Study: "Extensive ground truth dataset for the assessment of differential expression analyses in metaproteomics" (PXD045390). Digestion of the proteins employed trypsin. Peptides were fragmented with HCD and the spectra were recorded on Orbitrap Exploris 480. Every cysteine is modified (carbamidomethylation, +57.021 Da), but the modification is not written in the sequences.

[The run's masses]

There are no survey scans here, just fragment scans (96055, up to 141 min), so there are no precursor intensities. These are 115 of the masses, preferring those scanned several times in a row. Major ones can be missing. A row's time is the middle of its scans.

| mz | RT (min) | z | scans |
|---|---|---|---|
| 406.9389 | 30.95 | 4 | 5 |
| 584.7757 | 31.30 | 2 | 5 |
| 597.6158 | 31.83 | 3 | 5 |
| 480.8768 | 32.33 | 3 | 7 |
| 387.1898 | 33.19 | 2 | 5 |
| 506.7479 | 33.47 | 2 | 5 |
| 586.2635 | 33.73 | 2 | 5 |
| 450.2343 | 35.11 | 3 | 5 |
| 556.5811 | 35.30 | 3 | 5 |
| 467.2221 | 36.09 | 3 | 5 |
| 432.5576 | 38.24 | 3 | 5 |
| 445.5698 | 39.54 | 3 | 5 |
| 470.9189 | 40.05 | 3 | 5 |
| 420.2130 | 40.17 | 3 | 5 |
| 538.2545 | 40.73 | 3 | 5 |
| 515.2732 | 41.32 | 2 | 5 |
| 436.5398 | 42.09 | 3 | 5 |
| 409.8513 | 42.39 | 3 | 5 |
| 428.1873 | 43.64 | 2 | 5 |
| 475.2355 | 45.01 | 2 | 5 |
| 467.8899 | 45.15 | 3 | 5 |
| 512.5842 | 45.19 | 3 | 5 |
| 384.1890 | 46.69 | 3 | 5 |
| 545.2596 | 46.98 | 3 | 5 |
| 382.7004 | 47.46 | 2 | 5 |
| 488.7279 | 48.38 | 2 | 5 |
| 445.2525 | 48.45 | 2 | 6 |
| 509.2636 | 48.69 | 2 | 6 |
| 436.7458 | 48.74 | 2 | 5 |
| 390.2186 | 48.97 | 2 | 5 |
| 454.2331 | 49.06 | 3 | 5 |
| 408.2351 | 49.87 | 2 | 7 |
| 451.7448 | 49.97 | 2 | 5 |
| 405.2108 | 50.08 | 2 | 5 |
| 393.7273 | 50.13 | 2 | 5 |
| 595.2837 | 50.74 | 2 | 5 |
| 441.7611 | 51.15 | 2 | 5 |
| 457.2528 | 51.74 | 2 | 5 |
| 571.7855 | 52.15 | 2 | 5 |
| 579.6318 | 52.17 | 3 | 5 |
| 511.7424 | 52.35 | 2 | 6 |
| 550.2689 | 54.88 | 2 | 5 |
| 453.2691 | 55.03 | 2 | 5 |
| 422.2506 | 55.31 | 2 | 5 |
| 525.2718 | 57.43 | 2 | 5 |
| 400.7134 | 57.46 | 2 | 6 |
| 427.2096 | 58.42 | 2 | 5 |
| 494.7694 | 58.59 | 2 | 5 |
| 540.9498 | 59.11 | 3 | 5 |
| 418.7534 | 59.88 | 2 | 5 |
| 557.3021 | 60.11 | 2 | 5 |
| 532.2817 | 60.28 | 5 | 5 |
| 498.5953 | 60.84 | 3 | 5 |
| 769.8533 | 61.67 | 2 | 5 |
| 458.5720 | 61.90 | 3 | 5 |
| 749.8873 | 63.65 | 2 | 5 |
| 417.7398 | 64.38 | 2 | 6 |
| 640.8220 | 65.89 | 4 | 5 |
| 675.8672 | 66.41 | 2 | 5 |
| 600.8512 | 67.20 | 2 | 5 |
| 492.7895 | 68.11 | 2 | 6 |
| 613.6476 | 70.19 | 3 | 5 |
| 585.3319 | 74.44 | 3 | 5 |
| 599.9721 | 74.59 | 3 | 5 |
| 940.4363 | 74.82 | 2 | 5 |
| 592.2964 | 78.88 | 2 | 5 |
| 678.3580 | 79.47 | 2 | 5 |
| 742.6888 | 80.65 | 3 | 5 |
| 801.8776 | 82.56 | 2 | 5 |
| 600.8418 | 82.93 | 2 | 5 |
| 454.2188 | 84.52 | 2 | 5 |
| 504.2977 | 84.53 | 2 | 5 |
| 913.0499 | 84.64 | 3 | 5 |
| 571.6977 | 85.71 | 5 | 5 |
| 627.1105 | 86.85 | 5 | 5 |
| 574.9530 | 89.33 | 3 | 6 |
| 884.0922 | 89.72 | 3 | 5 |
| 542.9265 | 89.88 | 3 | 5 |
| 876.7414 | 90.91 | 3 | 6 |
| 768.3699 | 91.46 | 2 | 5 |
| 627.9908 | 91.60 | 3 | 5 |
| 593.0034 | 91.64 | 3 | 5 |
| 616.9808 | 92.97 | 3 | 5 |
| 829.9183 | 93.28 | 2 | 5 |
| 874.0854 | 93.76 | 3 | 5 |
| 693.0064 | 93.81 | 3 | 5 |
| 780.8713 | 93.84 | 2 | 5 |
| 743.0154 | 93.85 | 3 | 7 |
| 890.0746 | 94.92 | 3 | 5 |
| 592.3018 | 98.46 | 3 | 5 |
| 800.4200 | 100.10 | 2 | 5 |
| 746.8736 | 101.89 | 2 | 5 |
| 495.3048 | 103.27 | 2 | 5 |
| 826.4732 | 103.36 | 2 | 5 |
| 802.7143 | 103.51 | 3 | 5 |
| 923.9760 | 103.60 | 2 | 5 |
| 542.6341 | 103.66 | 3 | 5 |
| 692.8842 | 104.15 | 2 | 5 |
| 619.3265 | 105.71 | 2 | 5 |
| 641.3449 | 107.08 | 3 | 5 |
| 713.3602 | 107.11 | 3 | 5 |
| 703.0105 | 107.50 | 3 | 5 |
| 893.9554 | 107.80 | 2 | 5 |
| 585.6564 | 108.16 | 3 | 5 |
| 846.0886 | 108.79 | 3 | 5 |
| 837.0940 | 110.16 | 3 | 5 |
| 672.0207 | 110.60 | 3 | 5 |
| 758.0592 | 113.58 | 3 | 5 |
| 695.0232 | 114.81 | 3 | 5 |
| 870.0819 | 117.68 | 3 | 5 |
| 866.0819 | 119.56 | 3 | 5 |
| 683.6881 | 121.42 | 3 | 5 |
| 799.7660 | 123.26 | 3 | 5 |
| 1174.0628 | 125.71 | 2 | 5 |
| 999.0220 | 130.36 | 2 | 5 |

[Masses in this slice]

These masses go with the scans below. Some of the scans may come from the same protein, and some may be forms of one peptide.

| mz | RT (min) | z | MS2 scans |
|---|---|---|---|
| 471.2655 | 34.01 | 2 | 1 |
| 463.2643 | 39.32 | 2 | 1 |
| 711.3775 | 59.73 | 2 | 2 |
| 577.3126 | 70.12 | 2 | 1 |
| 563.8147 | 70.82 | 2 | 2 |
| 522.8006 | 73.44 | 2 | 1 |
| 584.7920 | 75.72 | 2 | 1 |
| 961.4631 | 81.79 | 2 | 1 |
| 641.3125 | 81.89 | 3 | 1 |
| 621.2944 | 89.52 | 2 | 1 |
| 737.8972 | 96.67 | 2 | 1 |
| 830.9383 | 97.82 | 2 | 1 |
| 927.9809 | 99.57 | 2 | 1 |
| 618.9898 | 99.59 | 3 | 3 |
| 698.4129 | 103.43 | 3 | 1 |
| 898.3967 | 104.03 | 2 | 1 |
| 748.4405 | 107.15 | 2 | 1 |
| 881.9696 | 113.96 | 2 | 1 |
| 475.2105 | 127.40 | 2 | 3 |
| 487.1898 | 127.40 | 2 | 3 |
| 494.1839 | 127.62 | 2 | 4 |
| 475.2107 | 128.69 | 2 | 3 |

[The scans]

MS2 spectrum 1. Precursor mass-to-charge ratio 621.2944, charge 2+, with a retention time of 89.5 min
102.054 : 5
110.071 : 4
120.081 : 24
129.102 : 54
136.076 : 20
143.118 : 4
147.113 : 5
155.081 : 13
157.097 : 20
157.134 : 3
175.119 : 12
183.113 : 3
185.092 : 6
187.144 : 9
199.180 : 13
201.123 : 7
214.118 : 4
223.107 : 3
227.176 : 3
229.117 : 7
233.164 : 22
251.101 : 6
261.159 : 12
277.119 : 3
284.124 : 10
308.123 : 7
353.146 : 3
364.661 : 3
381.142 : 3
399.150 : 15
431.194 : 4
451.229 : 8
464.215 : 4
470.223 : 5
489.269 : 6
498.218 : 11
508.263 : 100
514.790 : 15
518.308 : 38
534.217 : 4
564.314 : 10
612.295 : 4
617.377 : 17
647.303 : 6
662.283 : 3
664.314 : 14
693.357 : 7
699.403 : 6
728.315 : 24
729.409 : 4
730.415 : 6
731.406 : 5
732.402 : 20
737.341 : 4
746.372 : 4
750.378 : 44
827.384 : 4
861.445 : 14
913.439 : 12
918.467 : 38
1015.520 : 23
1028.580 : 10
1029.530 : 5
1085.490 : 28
Peptide matches: none found

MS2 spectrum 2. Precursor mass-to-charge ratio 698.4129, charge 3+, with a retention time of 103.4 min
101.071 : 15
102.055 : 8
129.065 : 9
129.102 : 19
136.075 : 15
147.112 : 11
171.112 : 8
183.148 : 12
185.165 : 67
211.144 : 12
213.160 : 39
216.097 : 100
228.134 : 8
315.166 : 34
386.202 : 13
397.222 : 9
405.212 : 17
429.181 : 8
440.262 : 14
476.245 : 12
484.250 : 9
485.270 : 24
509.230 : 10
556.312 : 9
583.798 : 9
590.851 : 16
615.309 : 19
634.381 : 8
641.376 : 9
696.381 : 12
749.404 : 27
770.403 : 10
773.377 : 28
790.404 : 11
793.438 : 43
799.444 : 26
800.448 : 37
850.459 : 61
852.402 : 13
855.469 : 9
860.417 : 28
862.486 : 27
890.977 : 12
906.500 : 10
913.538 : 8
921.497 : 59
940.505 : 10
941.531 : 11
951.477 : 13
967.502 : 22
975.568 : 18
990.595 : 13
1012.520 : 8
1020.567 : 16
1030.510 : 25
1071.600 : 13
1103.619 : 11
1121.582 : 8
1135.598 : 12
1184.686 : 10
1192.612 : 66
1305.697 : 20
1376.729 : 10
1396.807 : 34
Peptide matches:
- LVAGEKVPPVQLLDATLTTK: fairly confident
From: D-ribose-binding protein component of ABC transporter (RL2721, Q1MFR3, Rhizobium johnstonii)
Marked peaks: 101.071 (Q immonium), 102.055 (E immonium), 129.102 (y1-H2O), 147.112 (y1), 185.165 (a2), 213.160 (b2), 228.134 (int. VAG), 634.381 (y6), 641.376 (y12-H2O^2+), 749.404 (y7), 862.486 (y8), 975.568 (y9), 990.595 (b10), 1103.619 (y10), 1184.686 (y11-H2O), 1396.807 (y13)
Probable second peptide in the scan: TNVAGIYAIGDVAGPPMLAHK, 3+, precursor 699.04. Ions: 216.097 (b2), 315.166 (b3), 386.202 (b4), 556.312 (b6), 696.381 (y6), 790.404 (b8), 793.438 (y7), 850.459 (y8), 921.497 (y9), 1020.567 (y10), 1135.598 (y11), 1192.612 (y12), 1305.697 (y13), 1376.729 (y14)

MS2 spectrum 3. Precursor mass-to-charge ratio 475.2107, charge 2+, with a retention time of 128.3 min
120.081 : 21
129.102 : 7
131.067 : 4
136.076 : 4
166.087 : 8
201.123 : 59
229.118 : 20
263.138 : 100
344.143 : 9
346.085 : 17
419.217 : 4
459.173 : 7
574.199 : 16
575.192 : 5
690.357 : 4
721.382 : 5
Peptide matches:
- DLDDDIPF: confident
From: Single-stranded DNA-binding protein (ssb, Q1MGN0, Rhizobium johnstonii)
Marked peaks: 120.081 (F immonium), 166.087 (y1), 201.123 (a2), 229.118 (b2), 263.138 (y2), 344.143 (b3), 346.085 (int. DDD), 459.173 (b4), 574.199 (b5)

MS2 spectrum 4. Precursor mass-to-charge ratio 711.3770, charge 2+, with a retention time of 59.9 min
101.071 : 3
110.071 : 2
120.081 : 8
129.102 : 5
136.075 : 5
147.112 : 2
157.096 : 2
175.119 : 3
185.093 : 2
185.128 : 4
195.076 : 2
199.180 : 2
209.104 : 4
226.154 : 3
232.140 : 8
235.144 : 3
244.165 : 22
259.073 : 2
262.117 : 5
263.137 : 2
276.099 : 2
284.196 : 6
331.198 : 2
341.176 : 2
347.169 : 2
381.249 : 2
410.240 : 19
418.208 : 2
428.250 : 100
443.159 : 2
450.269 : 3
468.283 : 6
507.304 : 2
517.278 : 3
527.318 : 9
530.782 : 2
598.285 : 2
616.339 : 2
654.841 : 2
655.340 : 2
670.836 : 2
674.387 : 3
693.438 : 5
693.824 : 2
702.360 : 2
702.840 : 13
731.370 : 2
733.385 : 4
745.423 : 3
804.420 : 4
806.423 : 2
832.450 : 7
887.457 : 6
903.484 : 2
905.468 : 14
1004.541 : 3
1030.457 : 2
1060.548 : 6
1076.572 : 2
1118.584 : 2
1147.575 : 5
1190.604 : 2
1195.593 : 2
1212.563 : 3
Peptide matches:
- GVFNVTATQQTQK: confident
From: D-ribose-binding protein component of ABC transporter (RL2721, Q1MFR3, Rhizobium johnstonii)
Marked peaks: 101.071 (Q immonium), 120.081 (F immonium), 129.102 (a2), 147.112 (y1), 157.096 (b2), 418.208 (b4), 517.278 (b5), 702.360 (precursor-H2O^2+), 733.385 (y6), 804.420 (y7), 887.457 (y8-H2O), 905.468 (y8), 1004.541 (y9), 1118.584 (y10), 1147.575 (b11)
Probable second peptide in the scan: QM[Oxidation]SPMSAEATVVR, 2+, precursor 711.84. Ions: 175.119 (y1), 276.099 (b2), 674.387 (y6), 745.423 (y7), 832.450 (y8), 1060.548 (y10)

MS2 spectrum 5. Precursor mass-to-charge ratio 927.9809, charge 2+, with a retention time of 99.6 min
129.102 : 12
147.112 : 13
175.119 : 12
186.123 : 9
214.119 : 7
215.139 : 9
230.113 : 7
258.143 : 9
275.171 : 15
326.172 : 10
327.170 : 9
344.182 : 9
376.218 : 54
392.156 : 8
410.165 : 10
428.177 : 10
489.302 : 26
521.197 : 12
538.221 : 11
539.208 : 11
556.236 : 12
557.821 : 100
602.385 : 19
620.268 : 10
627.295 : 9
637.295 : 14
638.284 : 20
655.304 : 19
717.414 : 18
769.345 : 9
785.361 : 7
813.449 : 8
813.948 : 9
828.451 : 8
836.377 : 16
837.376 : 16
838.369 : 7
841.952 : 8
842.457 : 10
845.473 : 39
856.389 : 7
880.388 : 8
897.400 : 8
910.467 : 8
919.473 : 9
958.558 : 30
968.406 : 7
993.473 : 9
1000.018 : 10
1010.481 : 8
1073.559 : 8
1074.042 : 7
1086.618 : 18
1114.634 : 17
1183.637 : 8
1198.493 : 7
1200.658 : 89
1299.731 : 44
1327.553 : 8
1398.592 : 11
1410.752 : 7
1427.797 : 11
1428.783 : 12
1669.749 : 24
Peptide matches:
- GDGPTQVNQIQDLLTQK: confident
From: D-ribose-binding protein component of ABC transporter (RL2721, Q1MFR3, Rhizobium johnstonii)
Marked peaks: 129.102 (y1-H2O), 147.112 (y1), 215.139 (int. LT), 230.113 (int. TQ), 258.143 (y2-NH3), 275.171 (y2), 376.218 (y3), 410.165 (b5-H2O), 428.177 (b5), 489.302 (y4), 538.221 (b6-H2O), 539.208 (b6-NH3), 556.236 (b6), 602.385 (y5), 637.295 (b7-H2O), 638.284 (b7-NH3), 655.304 (b7), 717.414 (y6), 769.345 (b8), 813.449 (y14^2+), 813.948 (y14^2+ 13C), 828.451 (y7-NH3), 841.952 (y15^2+), 842.457 (y15^2+ 13C), 845.473 (y7), 880.388 (b9-NH3), 897.400 (b9), 919.473 (precursor-NH3^2+), 958.558 (y8), 993.473 (b10-NH3), 1010.481 (b10), 1086.618 (y9), 1183.637 (y10-NH3), 1200.658 (y10), 1299.731 (y11), 1410.752 (y12-NH3), 1427.797 (y12)
Probable second peptide in the scan: NVTADHFAGAAADEIADPRPYAEILR, 3+, precursor 928.47. Ions: 175.119 (y1), 214.119 (b2), 785.361 (b7), 856.389 (b8), 1114.634 (y9), 1669.749 (b17)

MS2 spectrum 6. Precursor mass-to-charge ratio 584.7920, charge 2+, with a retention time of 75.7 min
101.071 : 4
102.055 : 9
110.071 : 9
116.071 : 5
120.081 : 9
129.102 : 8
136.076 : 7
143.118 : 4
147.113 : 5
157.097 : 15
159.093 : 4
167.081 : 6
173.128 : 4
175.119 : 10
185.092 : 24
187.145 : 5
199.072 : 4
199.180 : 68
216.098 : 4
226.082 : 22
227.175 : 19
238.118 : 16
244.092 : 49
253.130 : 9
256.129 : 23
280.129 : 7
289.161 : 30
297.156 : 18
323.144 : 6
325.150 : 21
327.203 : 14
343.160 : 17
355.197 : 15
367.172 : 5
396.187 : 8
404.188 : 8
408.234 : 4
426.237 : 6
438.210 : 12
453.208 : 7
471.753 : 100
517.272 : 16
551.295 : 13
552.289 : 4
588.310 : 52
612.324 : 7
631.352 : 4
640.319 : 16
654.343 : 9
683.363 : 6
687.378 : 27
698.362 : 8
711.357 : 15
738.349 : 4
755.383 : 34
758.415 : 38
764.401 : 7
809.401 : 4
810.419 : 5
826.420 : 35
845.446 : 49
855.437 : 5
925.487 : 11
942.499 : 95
Peptide matches:
- ENVAGFIANHP: confident
From: D-ribose-binding protein component of ABC transporter (RL2721, Q1MFR3, Rhizobium johnstonii)
Marked peaks: 102.055 (a1), 110.071 (H immonium), 116.071 (y1), 120.081 (F immonium), 216.098 (a2), 226.082 (b2-H2O), 244.092 (b2), 253.130 (y2), 323.144 (int. ANH), 325.150 (b3-H2O), 343.160 (b3), 367.172 (y3), 396.187 (b4-H2O), 438.210 (y4), 453.208 (b5-H2O), 551.295 (y5), 698.362 (y6), 738.349 (y7-NH3), 755.383 (y7), 826.420 (y8), 925.487 (y9)
Probable second peptide in the scan: LIPSAVALDNR, 2+, precursor 584.84. Ions: 175.119 (y1), 227.175 (b2), 289.161 (y2), 404.188 (y3), 517.272 (y4), 588.310 (y5), 687.378 (y6), 758.415 (y7), 845.446 (y8), 942.499 (y9)

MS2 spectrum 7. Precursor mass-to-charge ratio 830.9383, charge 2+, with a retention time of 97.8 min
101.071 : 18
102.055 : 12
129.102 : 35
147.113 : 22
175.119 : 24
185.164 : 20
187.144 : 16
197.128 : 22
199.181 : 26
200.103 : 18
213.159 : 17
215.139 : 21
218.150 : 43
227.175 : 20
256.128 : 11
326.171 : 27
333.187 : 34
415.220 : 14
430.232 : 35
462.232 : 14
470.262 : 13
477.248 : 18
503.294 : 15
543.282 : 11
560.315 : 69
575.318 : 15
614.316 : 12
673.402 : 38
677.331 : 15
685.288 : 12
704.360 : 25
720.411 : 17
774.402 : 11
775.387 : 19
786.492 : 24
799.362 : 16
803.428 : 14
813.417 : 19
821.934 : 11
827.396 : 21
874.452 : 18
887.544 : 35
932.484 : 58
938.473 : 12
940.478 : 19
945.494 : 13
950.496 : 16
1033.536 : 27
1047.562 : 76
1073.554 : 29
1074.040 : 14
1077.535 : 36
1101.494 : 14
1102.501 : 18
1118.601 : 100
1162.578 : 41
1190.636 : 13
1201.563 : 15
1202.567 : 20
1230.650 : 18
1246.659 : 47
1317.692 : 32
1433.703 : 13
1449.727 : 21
Peptide matches:
- LTEAQACTLLGGLSAR: confident
From: Uncharacterized protein (pRL110064, Q1M6X3, Rhizobium johnstonii)
Marked peaks: 101.071 (Q immonium), 102.055 (E immonium), 175.119 (y1), 187.144 (a2), 197.128 (b2-H2O), 199.181 (int. LL-CO), 200.103 (int. AQ), 215.139 (b2), 227.175 (int. LL), 326.171 (b3-H2O), 333.187 (y3), 415.220 (b4), 503.294 (y5), 543.282 (b5), 560.315 (y6), 614.316 (b6), 673.402 (y7), 774.402 (y15^2+), 786.492 (y8), 821.934 (precursor-H2O^2+), 887.544 (y9), 1047.562 (y10), 1118.601 (y11), 1246.659 (y12), 1317.692 (y13)
Probable second peptide in the scan: KISTSEEVAQVGTISANGDKQVGLDIAEAMQK, 4+, precursor 830.18. Ions: 147.113 (y1), 477.248 (y4), 677.331 (y6), 775.387 (b7), 874.452 (b8), 945.494 (b9), 1073.554 (b10)

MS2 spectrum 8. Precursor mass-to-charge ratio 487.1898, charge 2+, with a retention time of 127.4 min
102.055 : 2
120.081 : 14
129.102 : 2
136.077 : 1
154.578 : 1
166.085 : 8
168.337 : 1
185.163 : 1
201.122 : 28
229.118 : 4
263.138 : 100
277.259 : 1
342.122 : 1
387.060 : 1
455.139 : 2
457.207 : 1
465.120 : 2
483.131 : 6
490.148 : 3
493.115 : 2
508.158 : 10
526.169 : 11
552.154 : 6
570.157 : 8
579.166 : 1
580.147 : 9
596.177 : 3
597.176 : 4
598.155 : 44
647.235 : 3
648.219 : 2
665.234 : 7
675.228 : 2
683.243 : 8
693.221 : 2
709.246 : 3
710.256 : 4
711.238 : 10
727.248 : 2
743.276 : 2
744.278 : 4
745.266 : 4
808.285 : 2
Relative to scan 3, this peptide measures about 23.96 Da heavier. Shared peaks include scan 3's b2, y1 and y2. Shifted by that mass: scan 3's b4 to 483.131, b5 to 598.155.
Peptide matches:
- DLDDDIPF + an aluminium ion in place of three protons (+23.958 Da) (site open): fairly confident
From: Single-stranded DNA-binding protein (ssb, Q1MGN0, Rhizobium johnstonii)
Marked peaks: 120.081 (F immonium), 166.085 (y1), 201.122 (a2), 229.118 (b2), 263.138 (y2), 465.120 (b4-H2O), 483.131 (b4), 570.157 (a5), 580.147 (b5-H2O), 598.155 (b5), 683.243 (a6), 693.221 (b6-H2O), 711.238 (b6), 727.248 (y6-H2O), 745.266 (y6), 808.285 (b7)

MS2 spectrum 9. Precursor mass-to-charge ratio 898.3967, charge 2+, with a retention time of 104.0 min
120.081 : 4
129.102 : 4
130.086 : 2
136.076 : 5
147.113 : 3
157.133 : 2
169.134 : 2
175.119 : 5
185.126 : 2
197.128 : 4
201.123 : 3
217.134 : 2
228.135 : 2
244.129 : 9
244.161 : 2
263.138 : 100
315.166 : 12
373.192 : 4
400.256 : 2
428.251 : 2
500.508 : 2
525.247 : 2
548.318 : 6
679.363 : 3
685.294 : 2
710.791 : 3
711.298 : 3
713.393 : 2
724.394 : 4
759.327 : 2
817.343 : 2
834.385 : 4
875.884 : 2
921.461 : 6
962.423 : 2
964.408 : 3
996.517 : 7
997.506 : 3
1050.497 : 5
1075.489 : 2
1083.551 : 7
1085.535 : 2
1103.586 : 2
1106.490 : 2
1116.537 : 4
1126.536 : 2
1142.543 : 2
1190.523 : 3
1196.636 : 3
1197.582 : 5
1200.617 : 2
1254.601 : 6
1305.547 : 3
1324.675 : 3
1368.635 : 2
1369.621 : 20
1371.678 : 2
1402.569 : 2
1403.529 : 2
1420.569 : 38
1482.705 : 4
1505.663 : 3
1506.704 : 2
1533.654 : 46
Against scan 3, the neutral mass is about 846.37 Da heavier. Recurring here: that scan's y2. Shifted by that mass: that scan's b2 to 1075.489 (b12 here), b3 to 1190.523 (b13 here), b4 to 1305.547 (b14 here), b5 to 1420.569 (b15 here).
Peptide matches:
- GGGGGGNFSRDLDDDIPF: fairly confident
From: Single-stranded DNA-binding protein (ssb, Q1MGN0, Rhizobium johnstonii)
Marked peaks: 120.081 (F immonium), 263.138 (y2), 710.791 (b15^2+), 711.298 (b15^2+ 13C), 834.385 (y7), 1075.489 (b12), 1190.523 (b13), 1305.547 (b14), 1402.569 (b15-H2O), 1403.529 (b15-NH3), 1420.569 (b15), 1505.663 (a16), 1533.654 (b16)

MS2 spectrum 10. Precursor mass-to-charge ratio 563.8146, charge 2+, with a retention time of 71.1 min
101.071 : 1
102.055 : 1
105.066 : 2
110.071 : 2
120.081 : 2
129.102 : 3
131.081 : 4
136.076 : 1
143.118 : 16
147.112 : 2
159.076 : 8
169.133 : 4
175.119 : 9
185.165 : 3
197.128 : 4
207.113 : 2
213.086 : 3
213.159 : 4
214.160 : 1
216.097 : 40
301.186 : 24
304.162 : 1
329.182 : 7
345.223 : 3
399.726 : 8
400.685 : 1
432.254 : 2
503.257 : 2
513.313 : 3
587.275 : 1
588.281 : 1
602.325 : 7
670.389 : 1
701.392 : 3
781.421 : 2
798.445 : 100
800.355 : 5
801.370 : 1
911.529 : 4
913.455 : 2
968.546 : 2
Peptide matches:
- SAGIPVVNVDR: confident
From: D-ribose-binding protein component of ABC transporter (RL2721, Q1MFR3, Rhizobium johnstonii)
Marked peaks: 131.081 (a2), 159.076 (b2), 169.133 (int. PV-CO), 175.119 (y1), 197.128 (int. PV), 216.097 (b3), 301.186 (a4), 329.182 (b4), 399.726 (y7^2+), 503.257 (y4), 602.325 (y5), 701.392 (y6), 781.421 (y7-NH3), 798.445 (y7), 911.529 (y8), 968.546 (y9)

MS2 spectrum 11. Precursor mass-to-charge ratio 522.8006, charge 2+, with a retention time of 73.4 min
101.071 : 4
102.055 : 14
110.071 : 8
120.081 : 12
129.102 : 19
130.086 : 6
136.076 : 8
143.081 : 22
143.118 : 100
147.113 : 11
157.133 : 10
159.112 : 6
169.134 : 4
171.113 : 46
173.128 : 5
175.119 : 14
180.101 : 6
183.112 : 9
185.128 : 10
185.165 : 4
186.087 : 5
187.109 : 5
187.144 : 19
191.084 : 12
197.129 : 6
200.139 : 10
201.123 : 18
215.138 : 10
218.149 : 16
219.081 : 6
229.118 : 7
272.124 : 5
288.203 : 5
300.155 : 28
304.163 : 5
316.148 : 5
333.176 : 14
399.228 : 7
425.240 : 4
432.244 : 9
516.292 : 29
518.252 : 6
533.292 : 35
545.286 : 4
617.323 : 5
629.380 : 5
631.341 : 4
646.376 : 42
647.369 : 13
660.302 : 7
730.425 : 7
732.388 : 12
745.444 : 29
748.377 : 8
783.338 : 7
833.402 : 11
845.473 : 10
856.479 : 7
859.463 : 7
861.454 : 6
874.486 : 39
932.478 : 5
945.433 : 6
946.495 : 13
Peptide matches:
- GIEVITVDAK: confident
From: D-ribose-binding protein component of ABC transporter (RL2721, Q1MFR3, Rhizobium johnstonii)
Marked peaks: 102.055 (E immonium), 129.102 (y1-H2O), 130.086 (y1-NH3), 143.118 (a2), 147.113 (y1), 171.113 (b2), 187.144 (int. IT-CO), 197.129 (int. IT-H2O), 200.139 (y2-H2O), 201.123 (y2-NH3), 215.138 (int. IT), 218.149 (y2), 229.118 (int. EV), 300.155 (b3), 316.148 (y3-NH3), 333.176 (y3), 399.228 (b4), 432.244 (y4), 533.292 (y5), 646.376 (y6), 745.444 (y7), 856.479 (y8-H2O), 874.486 (y8)
Probable second peptide in the scan: VSETLPPFR, 2+, precursor 523.29. Ions: 175.119 (y1), 187.109 (b2), 516.292 (y4), 629.380 (y5), 730.425 (y6), 859.463 (y7), 946.495 (y8)

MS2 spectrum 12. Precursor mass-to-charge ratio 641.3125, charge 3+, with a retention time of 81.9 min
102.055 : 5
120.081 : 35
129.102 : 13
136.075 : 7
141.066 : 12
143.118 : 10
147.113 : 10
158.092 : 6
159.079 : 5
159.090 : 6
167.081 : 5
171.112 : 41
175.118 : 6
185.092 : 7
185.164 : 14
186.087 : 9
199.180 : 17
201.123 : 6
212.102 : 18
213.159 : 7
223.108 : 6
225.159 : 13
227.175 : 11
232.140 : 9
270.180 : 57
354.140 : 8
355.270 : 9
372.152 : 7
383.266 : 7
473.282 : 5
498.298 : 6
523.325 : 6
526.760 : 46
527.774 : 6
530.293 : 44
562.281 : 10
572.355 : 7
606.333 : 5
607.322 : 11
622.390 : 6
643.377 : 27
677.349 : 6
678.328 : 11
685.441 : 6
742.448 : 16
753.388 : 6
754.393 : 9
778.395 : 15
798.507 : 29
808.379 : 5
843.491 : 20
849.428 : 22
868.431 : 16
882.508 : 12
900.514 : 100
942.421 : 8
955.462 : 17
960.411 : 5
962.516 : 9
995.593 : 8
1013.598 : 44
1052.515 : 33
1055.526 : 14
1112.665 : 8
Peptide matches:
- NAEGAPGDTFLATDSVASAK: fairly confident
From: D-ribose-binding protein component of ABC transporter (RL2721, Q1MFR3, Rhizobium johnstonii)
Marked peaks: 102.055 (E immonium), 120.081 (F immonium), 129.102 (y1-H2O), 147.113 (y1), 158.092 (a2), 186.087 (b2), 201.123 (y2-NH3), 354.140 (b4-H2O), 372.152 (b4), 677.349 (y7), 778.395 (y8), 849.428 (y9), 960.411 (b10), 962.516 (y10)
Probable second peptide in the scan: VAVIGTVLPSQAK, 2+, precursor 641.89. Ions: 171.112 (b2), 270.180 (b3), 383.266 (b4), 530.293 (y5), 643.377 (y6), 742.448 (y7), 843.491 (y8), 900.514 (y9), 1013.598 (y10), 1112.665 (y11)

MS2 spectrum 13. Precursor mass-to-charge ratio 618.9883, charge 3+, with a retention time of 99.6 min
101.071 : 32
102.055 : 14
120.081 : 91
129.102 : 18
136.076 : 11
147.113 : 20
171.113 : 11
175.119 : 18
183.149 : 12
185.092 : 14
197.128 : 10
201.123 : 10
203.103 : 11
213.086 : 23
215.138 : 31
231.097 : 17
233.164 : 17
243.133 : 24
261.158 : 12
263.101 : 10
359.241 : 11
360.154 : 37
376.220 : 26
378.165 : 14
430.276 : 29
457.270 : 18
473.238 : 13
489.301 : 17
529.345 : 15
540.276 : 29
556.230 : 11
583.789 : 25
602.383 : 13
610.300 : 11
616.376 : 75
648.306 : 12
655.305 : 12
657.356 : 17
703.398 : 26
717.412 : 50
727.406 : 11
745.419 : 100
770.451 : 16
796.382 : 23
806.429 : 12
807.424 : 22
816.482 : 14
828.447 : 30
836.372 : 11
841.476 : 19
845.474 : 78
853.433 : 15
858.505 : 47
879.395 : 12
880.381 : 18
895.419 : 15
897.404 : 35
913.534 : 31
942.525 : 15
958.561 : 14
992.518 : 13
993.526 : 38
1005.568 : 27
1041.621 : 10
Same neutral mass as scan 5, in a different charge state and at about the same time. Recurring here: that scan's b9, y1, y3, y4, y5, y6, y7 and y8.
Peptide matches:
- GDGPTQVNQIQDLLTQK: confident
From: D-ribose-binding protein component of ABC transporter (RL2721, Q1MFR3, Rhizobium johnstonii)
Marked peaks: 101.071 (Q immonium), 129.102 (y1-H2O), 147.113 (y1), 376.220 (y3), 489.301 (y4), 540.276 (int. PTQVN), 556.230 (b6), 602.383 (y5), 655.305 (b7), 717.412 (y6), 828.447 (y7-NH3), 845.474 (y7), 879.395 (b9-H2O), 880.381 (b9-NH3), 897.404 (b9), 958.561 (y8)
Probable second peptide in the scan: KGTALADIATPLGIAVESK, 3+, precursor 619.02. Ions: 657.356 (b7), 703.398 (y7), 816.482 (y8), 841.476 (b9), 913.534 (y9), 942.525 (b10)

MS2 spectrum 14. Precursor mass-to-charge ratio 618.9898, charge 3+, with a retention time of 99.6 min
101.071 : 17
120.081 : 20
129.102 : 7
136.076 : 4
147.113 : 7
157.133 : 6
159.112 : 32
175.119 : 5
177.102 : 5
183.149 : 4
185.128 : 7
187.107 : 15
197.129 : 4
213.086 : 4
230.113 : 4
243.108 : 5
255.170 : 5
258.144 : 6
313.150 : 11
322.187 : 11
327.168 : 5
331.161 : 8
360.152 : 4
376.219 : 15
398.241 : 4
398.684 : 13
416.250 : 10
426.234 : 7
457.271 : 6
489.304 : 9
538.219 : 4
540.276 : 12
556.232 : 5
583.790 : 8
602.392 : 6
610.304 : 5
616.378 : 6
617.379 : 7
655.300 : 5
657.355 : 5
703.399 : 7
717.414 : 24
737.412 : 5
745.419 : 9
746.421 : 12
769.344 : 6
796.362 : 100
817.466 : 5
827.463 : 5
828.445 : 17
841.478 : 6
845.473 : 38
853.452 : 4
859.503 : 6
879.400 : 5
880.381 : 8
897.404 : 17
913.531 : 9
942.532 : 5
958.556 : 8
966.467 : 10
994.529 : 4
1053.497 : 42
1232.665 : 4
Same neutral mass as scan 5, in a different charge state and at about the same time. The peaks in common include scan 5's b9, y1, y3, y4, y5, y6, y7 and y8.
Peptide matches:
- GDGPTQVNQIQDLLTQK: confident
From: D-ribose-binding protein component of ABC transporter (RL2721, Q1MFR3, Rhizobium johnstonii)
Marked peaks: 101.071 (Q immonium), 129.102 (y1-H2O), 147.113 (y1), 258.144 (y2-NH3), 327.168 (int. PTQ), 376.219 (y3), 426.234 (int. PTQV), 489.304 (y4), 538.219 (b6-H2O), 540.276 (int. PTQVN), 556.232 (b6), 602.392 (y5), 655.300 (b7), 717.414 (y6), 769.344 (b8), 827.463 (y7-H2O), 828.445 (y7-NH3), 845.473 (y7), 879.400 (b9-H2O), 880.381 (b9-NH3), 897.404 (b9), 958.556 (y8)
Probable second peptide in the scan: KGTALADIATPLGIAVESK, 3+, precursor 619.02. Ions: 657.355 (b7), 703.399 (y7), 841.478 (b9), 913.531 (y9)

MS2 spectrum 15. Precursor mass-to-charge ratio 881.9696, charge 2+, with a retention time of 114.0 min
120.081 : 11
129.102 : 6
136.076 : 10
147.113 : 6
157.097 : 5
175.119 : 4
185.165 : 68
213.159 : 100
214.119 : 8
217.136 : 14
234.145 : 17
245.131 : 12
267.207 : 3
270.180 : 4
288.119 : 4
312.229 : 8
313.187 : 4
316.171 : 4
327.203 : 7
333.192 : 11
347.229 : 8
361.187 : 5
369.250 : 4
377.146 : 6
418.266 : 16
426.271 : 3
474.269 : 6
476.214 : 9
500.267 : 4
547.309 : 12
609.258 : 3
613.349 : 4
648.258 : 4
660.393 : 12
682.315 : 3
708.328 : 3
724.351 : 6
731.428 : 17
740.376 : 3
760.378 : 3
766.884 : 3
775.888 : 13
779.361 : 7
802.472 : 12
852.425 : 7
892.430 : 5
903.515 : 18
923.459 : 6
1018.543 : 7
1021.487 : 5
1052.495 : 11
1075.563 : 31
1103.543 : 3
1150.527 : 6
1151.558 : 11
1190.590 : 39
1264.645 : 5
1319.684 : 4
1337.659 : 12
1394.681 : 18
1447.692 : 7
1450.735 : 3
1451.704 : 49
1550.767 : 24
Peptide matches:
- IVVGGFDGDTAALEALSK: confident
From: D-ribose-binding protein component of ABC transporter (RL2721, Q1MFR3, Rhizobium johnstonii)
Marked peaks: 120.081 (F immonium), 129.102 (y1-H2O), 147.113 (y1), 157.097 (int. VG), 185.165 (a2), 213.159 (b2), 214.119 (int. VGG), 234.145 (y2), 288.119 (int. DTA), 312.229 (b3), 313.187 (int. VVGG), 347.229 (y3), 361.187 (int. VGGF), 369.250 (b4), 377.146 (int. GGFD), 418.266 (y4), 426.271 (b5), 547.309 (y5), 660.393 (y6), 731.428 (y7), 766.884 (y16-H2O^2+), 775.888 (y16^2+), 802.472 (y8), 903.515 (y9), 1018.543 (y10), 1075.563 (y11), 1103.543 (b12), 1190.590 (y12), 1337.659 (y13), 1394.681 (y14), 1451.704 (y15), 1550.767 (y16)
Probable second peptide in the scan: LVTDALVEAGLSYEGAR, 2+, precursor 882.47. Ions: 175.119 (y1), 682.315 (y6), 852.425 (y8), 923.459 (y9), 1052.495 (y10)

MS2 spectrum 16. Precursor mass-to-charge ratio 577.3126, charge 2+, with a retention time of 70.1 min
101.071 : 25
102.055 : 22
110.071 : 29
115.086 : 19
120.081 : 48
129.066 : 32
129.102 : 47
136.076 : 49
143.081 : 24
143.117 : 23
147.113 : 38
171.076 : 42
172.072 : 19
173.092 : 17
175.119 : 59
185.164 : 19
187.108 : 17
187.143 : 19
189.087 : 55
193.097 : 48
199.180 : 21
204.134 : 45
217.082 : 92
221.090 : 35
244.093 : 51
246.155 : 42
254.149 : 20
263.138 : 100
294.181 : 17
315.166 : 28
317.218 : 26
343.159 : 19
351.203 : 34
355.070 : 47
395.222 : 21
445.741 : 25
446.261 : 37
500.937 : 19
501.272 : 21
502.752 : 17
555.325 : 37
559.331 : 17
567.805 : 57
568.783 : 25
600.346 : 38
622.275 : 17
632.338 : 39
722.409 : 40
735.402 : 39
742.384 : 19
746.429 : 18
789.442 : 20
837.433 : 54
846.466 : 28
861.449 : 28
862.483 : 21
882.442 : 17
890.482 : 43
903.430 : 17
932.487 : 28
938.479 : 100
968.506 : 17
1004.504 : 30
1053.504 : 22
Peptide matches: unassigned
Some peaks fit a peptide that may have been co-isolated: TDTDYIEIGK, 2+, precursor 577.78. Ions: 147.113 (y1), 204.134 (y2), 217.082 (b2), 317.218 (y3), 446.261 (y4), 722.409 (y6), 837.433 (y7), 938.479 (y8), 1053.504 (y9)

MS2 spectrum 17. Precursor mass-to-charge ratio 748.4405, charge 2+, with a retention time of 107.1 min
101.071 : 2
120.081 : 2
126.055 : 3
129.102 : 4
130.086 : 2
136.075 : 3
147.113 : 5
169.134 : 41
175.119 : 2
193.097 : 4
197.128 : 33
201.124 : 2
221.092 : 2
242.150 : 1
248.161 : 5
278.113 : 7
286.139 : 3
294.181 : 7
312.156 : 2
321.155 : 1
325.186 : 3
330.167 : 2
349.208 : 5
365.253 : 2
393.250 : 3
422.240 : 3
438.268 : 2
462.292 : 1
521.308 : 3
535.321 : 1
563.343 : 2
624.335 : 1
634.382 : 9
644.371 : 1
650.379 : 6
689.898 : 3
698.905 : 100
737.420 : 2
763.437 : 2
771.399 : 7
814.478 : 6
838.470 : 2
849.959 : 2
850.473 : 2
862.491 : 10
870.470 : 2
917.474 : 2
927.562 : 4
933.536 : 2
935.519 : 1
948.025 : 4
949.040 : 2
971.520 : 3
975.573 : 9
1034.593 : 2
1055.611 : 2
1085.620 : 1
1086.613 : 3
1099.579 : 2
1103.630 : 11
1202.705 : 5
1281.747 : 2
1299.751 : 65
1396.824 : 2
Relative to scan 2, the neutral mass is about 597.35 Da lighter. Shared peaks include that scan's y1, y9 and y10. Moved by the same mass: scan 2's b10 to 393.250 (b4 here).
Peptide matches:
- VPPVQLLDATLTTK: confident
From: D-ribose-binding protein component of ABC transporter (RL2721, Q1MFR3, Rhizobium johnstonii)
Marked peaks: 101.071 (Q immonium), 129.102 (y1-H2O), 130.086 (y1-NH3), 147.113 (y1), 169.134 (a2), 197.128 (b2), 242.150 (int. QL), 248.161 (y2), 294.181 (b3), 325.186 (int. PVQ), 349.208 (y3), 365.253 (a4), 393.250 (b4), 422.240 (int. PPVQ), 438.268 (int. PVQL), 462.292 (y4), 521.308 (b5), 535.321 (int. PPVQL), 563.343 (y5), 650.379 (y12^2+), 689.898 (y13-H2O^2+), 698.905 (y13^2+), 933.536 (b9), 975.573 (y9), 1034.593 (b10), 1085.620 (y10-H2O), 1086.613 (y10-NH3), 1103.630 (y10), 1202.705 (y11), 1281.747 (y12-H2O), 1299.751 (y12)
Probable second peptide in the scan: GDLLQTVPLDVDGR, 2+, precursor 749.40. Ions: 175.119 (y1), 286.139 (b3), 771.399 (y7), 870.470 (y8), 971.520 (y9), 1099.579 (y10)

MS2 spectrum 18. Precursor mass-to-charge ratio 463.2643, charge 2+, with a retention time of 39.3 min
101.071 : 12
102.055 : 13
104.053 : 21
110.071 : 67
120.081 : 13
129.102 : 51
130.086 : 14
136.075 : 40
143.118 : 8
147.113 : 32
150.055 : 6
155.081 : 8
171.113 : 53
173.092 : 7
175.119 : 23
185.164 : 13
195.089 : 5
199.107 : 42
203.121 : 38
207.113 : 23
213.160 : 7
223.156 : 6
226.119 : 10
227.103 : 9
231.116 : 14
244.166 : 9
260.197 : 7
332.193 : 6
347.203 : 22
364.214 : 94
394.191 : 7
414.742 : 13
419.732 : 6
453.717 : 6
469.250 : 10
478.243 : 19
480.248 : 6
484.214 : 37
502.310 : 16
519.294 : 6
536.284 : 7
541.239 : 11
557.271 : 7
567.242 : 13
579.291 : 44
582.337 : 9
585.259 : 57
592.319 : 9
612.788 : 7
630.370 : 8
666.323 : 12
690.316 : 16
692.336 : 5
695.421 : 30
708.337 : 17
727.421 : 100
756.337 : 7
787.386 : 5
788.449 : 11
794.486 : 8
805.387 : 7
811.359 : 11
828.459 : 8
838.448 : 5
Peptide matches:
- MVIIHGQK: fairly confident
From: D-ribose-binding protein component of ABC transporter (RL2721, Q1MFR3, Rhizobium johnstonii)
Marked peaks: 101.071 (Q immonium), 104.053 (M immonium), 110.071 (H immonium), 129.102 (y1-H2O), 130.086 (y1-NH3), 147.113 (y1), 203.121 (a2), 231.116 (b2), 332.193 (y3), 469.250 (y4), 582.337 (y5), 695.421 (y6), 794.486 (y7)
Probable second peptide in the scan: RPDDTPETMTAR, 3+, precursor 463.89. Ions: 175.119 (y1), 347.203 (y3), 478.243 (y4), 484.214 (b4), 579.291 (y5), 585.259 (b5), 708.337 (y6), 805.387 (y7), 811.359 (b7)

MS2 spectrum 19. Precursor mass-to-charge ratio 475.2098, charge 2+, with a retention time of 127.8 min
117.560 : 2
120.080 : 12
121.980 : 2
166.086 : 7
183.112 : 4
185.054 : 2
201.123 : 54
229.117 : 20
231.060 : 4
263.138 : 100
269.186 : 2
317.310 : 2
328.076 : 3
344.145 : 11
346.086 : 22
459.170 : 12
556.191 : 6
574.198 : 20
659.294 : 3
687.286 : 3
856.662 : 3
The same precursor as scan 3 and at about the same time. Recurring here: that scan's b2, b3, b4, b5, y1 and y2.
Peptide matches:
- DLDDDIPF: confident
From: Single-stranded DNA-binding protein (ssb, Q1MGN0, Rhizobium johnstonii)
Marked peaks: 120.080 (F immonium), 166.086 (y1), 201.123 (a2), 229.117 (b2), 231.060 (int. DD), 263.138 (y2), 344.145 (b3), 346.086 (int. DDD), 459.170 (b4), 556.191 (b5-H2O), 574.198 (b5), 687.286 (b6)

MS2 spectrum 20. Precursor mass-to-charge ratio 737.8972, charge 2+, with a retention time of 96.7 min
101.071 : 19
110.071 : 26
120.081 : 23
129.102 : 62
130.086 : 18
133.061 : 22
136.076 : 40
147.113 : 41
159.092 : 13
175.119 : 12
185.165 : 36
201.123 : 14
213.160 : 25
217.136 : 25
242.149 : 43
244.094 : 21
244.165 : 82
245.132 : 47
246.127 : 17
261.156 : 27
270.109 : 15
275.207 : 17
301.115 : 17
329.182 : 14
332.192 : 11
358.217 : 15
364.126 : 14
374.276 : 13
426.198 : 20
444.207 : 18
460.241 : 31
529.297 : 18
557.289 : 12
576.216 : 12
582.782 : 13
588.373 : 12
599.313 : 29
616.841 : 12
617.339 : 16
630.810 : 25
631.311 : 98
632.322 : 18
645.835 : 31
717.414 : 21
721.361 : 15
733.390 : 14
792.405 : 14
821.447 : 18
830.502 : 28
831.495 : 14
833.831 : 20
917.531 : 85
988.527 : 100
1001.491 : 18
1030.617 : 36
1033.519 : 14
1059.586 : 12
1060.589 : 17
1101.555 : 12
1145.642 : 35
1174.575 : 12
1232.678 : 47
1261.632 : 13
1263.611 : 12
Peptide matches:
- MLLQPVASTPFNR as its M+1 isotope: confident
From: Uncharacterized protein (pRL110064, Q1M6X3, Rhizobium johnstonii)
Marked peaks: 101.071 (Q immonium), 120.081 (F immonium), 175.119 (y1), 217.136 (a2), 245.132 (b2), 358.217 (b3), 721.361 (y6), 792.405 (y7), 988.527 (y9)

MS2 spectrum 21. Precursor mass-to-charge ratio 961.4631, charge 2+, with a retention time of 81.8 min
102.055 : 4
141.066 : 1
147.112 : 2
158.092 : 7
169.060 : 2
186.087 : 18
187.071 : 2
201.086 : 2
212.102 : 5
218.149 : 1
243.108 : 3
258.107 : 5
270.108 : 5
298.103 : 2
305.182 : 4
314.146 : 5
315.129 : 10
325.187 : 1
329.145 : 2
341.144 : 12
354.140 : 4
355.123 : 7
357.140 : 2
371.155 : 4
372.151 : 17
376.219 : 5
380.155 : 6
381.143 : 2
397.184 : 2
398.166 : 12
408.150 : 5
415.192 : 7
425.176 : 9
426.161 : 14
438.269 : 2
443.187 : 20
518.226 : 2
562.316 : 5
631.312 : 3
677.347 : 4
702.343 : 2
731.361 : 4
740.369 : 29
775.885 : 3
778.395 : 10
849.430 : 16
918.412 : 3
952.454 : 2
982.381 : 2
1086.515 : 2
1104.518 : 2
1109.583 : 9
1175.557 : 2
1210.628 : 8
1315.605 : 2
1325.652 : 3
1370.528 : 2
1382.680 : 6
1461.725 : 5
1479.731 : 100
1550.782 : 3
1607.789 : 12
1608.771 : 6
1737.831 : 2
The same neutral mass as scan 12, at another charge and at about the same time. Recurring here: scan 12's b2, b4, y1, y7, y8 and y9.
Peptide matches:
- NAEGAPGDTFLATDSVASAK: confident
From: D-ribose-binding protein component of ABC transporter (RL2721, Q1MFR3, Rhizobium johnstonii)
Marked peaks: 102.055 (E immonium), 147.112 (y1), 158.092 (a2), 169.060 (b2-NH3), 186.087 (b2), 187.071 (int. EG), 201.086 (int. AE), 218.149 (y2), 258.107 (int. AEG), 270.108 (int. PGD), 298.103 (b3-NH3), 305.182 (y3), 315.129 (b3), 329.145 (int. AEGA), 341.144 (int. APGD), 354.140 (b4-H2O), 355.123 (b4-NH3), 371.155 (int. PGDT), 372.151 (b4), 376.219 (y4), 415.192 (a5), 425.176 (b5-H2O), 426.161 (b5-NH3), 443.187 (b5), 518.226 (int. PGDTF), 562.316 (y6), 631.312 (int. PGDTFL), 677.347 (y7), 731.361 (y15-H2O^2+), 740.369 (y15^2+), 775.885 (y16^2+), 778.395 (y8), 849.430 (y9), 952.454 (precursor-H2O^2+), 1109.583 (y11), 1210.628 (y12), 1325.652 (y13), 1382.680 (y14), 1461.725 (y15-H2O), 1479.731 (y15), 1550.782 (y16), 1607.789 (y17)

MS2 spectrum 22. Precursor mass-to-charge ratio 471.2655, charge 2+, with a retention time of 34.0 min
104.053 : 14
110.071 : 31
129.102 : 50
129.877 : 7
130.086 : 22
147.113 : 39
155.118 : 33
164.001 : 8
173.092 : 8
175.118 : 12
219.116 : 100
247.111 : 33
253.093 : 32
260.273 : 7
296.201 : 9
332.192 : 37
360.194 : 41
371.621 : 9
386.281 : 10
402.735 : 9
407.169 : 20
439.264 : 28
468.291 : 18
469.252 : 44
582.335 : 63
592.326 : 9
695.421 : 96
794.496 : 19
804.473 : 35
Against scan 18, this peptide measures about 16.00 Da heavier. The peaks in common include that scan's y1, y3, y4, y5, y6 and y7. Shifted by that mass: that scan's b2 to 247.111.
Peptide matches:
- M[Oxidation]VIIHGQK: confident
From: D-ribose-binding protein component of ABC transporter (RL2721, Q1MFR3, Rhizobium johnstonii)
Marked peaks: 104.053 (M immonium), 110.071 (H immonium), 129.102 (y1-H2O), 130.086 (y1-NH3), 147.113 (y1), 219.116 (a2), 247.111 (b2), 332.192 (y3), 360.194 (b3), 439.264 (precursor-CH4SO^2+), 469.252 (y4), 582.335 (y5), 592.326 (b5-H2O), 695.421 (y6), 794.496 (y7)

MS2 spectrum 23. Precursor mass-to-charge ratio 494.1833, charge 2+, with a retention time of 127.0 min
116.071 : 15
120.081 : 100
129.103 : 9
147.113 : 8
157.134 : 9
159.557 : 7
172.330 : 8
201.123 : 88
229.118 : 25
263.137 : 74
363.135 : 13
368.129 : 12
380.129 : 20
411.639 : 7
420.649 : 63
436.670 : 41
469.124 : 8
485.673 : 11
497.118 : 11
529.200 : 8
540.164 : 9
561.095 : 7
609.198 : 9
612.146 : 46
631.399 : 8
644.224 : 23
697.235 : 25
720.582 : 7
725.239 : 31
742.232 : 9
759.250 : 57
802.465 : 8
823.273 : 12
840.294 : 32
Relative to scan 3, this peptide measures about 37.95 Da heavier. The peaks in common include that scan's b2 and y2. Shifted by that mass: scan 3's b4 to 497.118, b5 to 612.146.
Peptide matches:
- DLDDDIPF with a calcium ion in place of two protons (+37.947 Da); the site is not settled: fairly confident
From: Single-stranded DNA-binding protein (ssb, Q1MGN0, Rhizobium johnstonii)
Marked peaks: 120.081 (F immonium), 201.123 (a2), 229.118 (b2), 263.137 (y2), 469.124 (a4), 485.673 (precursor-NH3^2+), 497.118 (b4), 612.146 (b5), 644.224 (y5), 759.250 (y6)

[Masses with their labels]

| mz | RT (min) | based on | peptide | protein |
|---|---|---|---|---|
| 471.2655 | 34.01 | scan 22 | M[Oxidation]VIIHGQK | D-ribose-binding protein component of ABC transporter (Q1MFR3) |
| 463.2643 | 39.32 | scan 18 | MVIIHGQK | D-ribose-binding protein component of ABC transporter (Q1MFR3) |
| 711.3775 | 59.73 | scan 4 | GVFNVTATQQTQK | D-ribose-binding protein component of ABC transporter (Q1MFR3) |
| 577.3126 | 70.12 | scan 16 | unknown | - |
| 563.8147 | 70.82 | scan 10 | SAGIPVVNVDR | D-ribose-binding protein component of ABC transporter (Q1MFR3) |
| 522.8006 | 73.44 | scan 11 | GIEVITVDAK | D-ribose-binding protein component of ABC transporter (Q1MFR3) |
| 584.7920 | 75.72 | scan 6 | ENVAGFIANHP | D-ribose-binding protein component of ABC transporter (Q1MFR3) |
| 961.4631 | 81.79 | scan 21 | NAEGAPGDTFLATDSVASAK | D-ribose-binding protein component of ABC transporter (Q1MFR3) |
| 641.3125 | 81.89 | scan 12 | NAEGAPGDTFLATDSVASAK | D-ribose-binding protein component of ABC transporter (Q1MFR3) |
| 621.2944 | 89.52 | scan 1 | unknown | - |
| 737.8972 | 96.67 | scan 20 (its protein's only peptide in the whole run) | MLLQPVASTPFNR as its M+1 isotope | Uncharacterized protein (Q1M6X3) (rests on one peptide) |
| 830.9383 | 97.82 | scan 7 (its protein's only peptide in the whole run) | LTEAQACTLLGGLSAR | Uncharacterized protein (Q1M6X3) (rests on one peptide) |
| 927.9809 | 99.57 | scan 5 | GDGPTQVNQIQDLLTQK | D-ribose-binding protein component of ABC transporter (Q1MFR3) |
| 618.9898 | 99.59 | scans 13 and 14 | GDGPTQVNQIQDLLTQK | D-ribose-binding protein component of ABC transporter (Q1MFR3) |
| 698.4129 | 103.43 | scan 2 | LVAGEKVPPVQLLDATLTTK | D-ribose-binding protein component of ABC transporter (Q1MFR3) |
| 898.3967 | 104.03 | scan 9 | GGGGGGNFSRDLDDDIPF | ssb |
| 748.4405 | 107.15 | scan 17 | VPPVQLLDATLTTK | D-ribose-binding protein component of ABC transporter (Q1MFR3) |
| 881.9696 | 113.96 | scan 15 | IVVGGFDGDTAALEALSK | D-ribose-binding protein component of ABC transporter (Q1MFR3) |
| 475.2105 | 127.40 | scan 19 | DLDDDIPF | ssb |
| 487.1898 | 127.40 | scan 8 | DLDDDIPF with an aluminium ion in place of three protons (+23.958 Da) (unlocalised) | ssb |
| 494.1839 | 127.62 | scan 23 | DLDDDIPF, carrying a calcium ion in place of two protons (+37.947 Da) at an undetermined site | ssb |
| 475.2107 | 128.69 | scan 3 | DLDDDIPF | ssb |

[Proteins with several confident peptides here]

- Scans 2, 4, 5, 6, 10, 11, 12, 13, 14, 15, 17, 18, 21 and 22: 10 peptides of D-ribose-binding protein component of ABC transporter (RL2721, Q1MFR3, Rhizobium johnstonii). These scans cover residues 56-82, 105-135, 151-158, 237-267 and 279-309 of its 309 residues.
- Scans 3, 8, 9, 19 and 23: 2 peptides of Single-stranded DNA-binding protein (ssb, Q1MGN0, Rhizobium johnstonii). These scans cover residues 152-169 of its 169 residues.
- Scans 7 and 20: 2 peptides of Uncharacterized protein (pRL110064, Q1M6X3, Rhizobium johnstonii). These scans cover residues 1-13 and 39-54 of its 137 residues.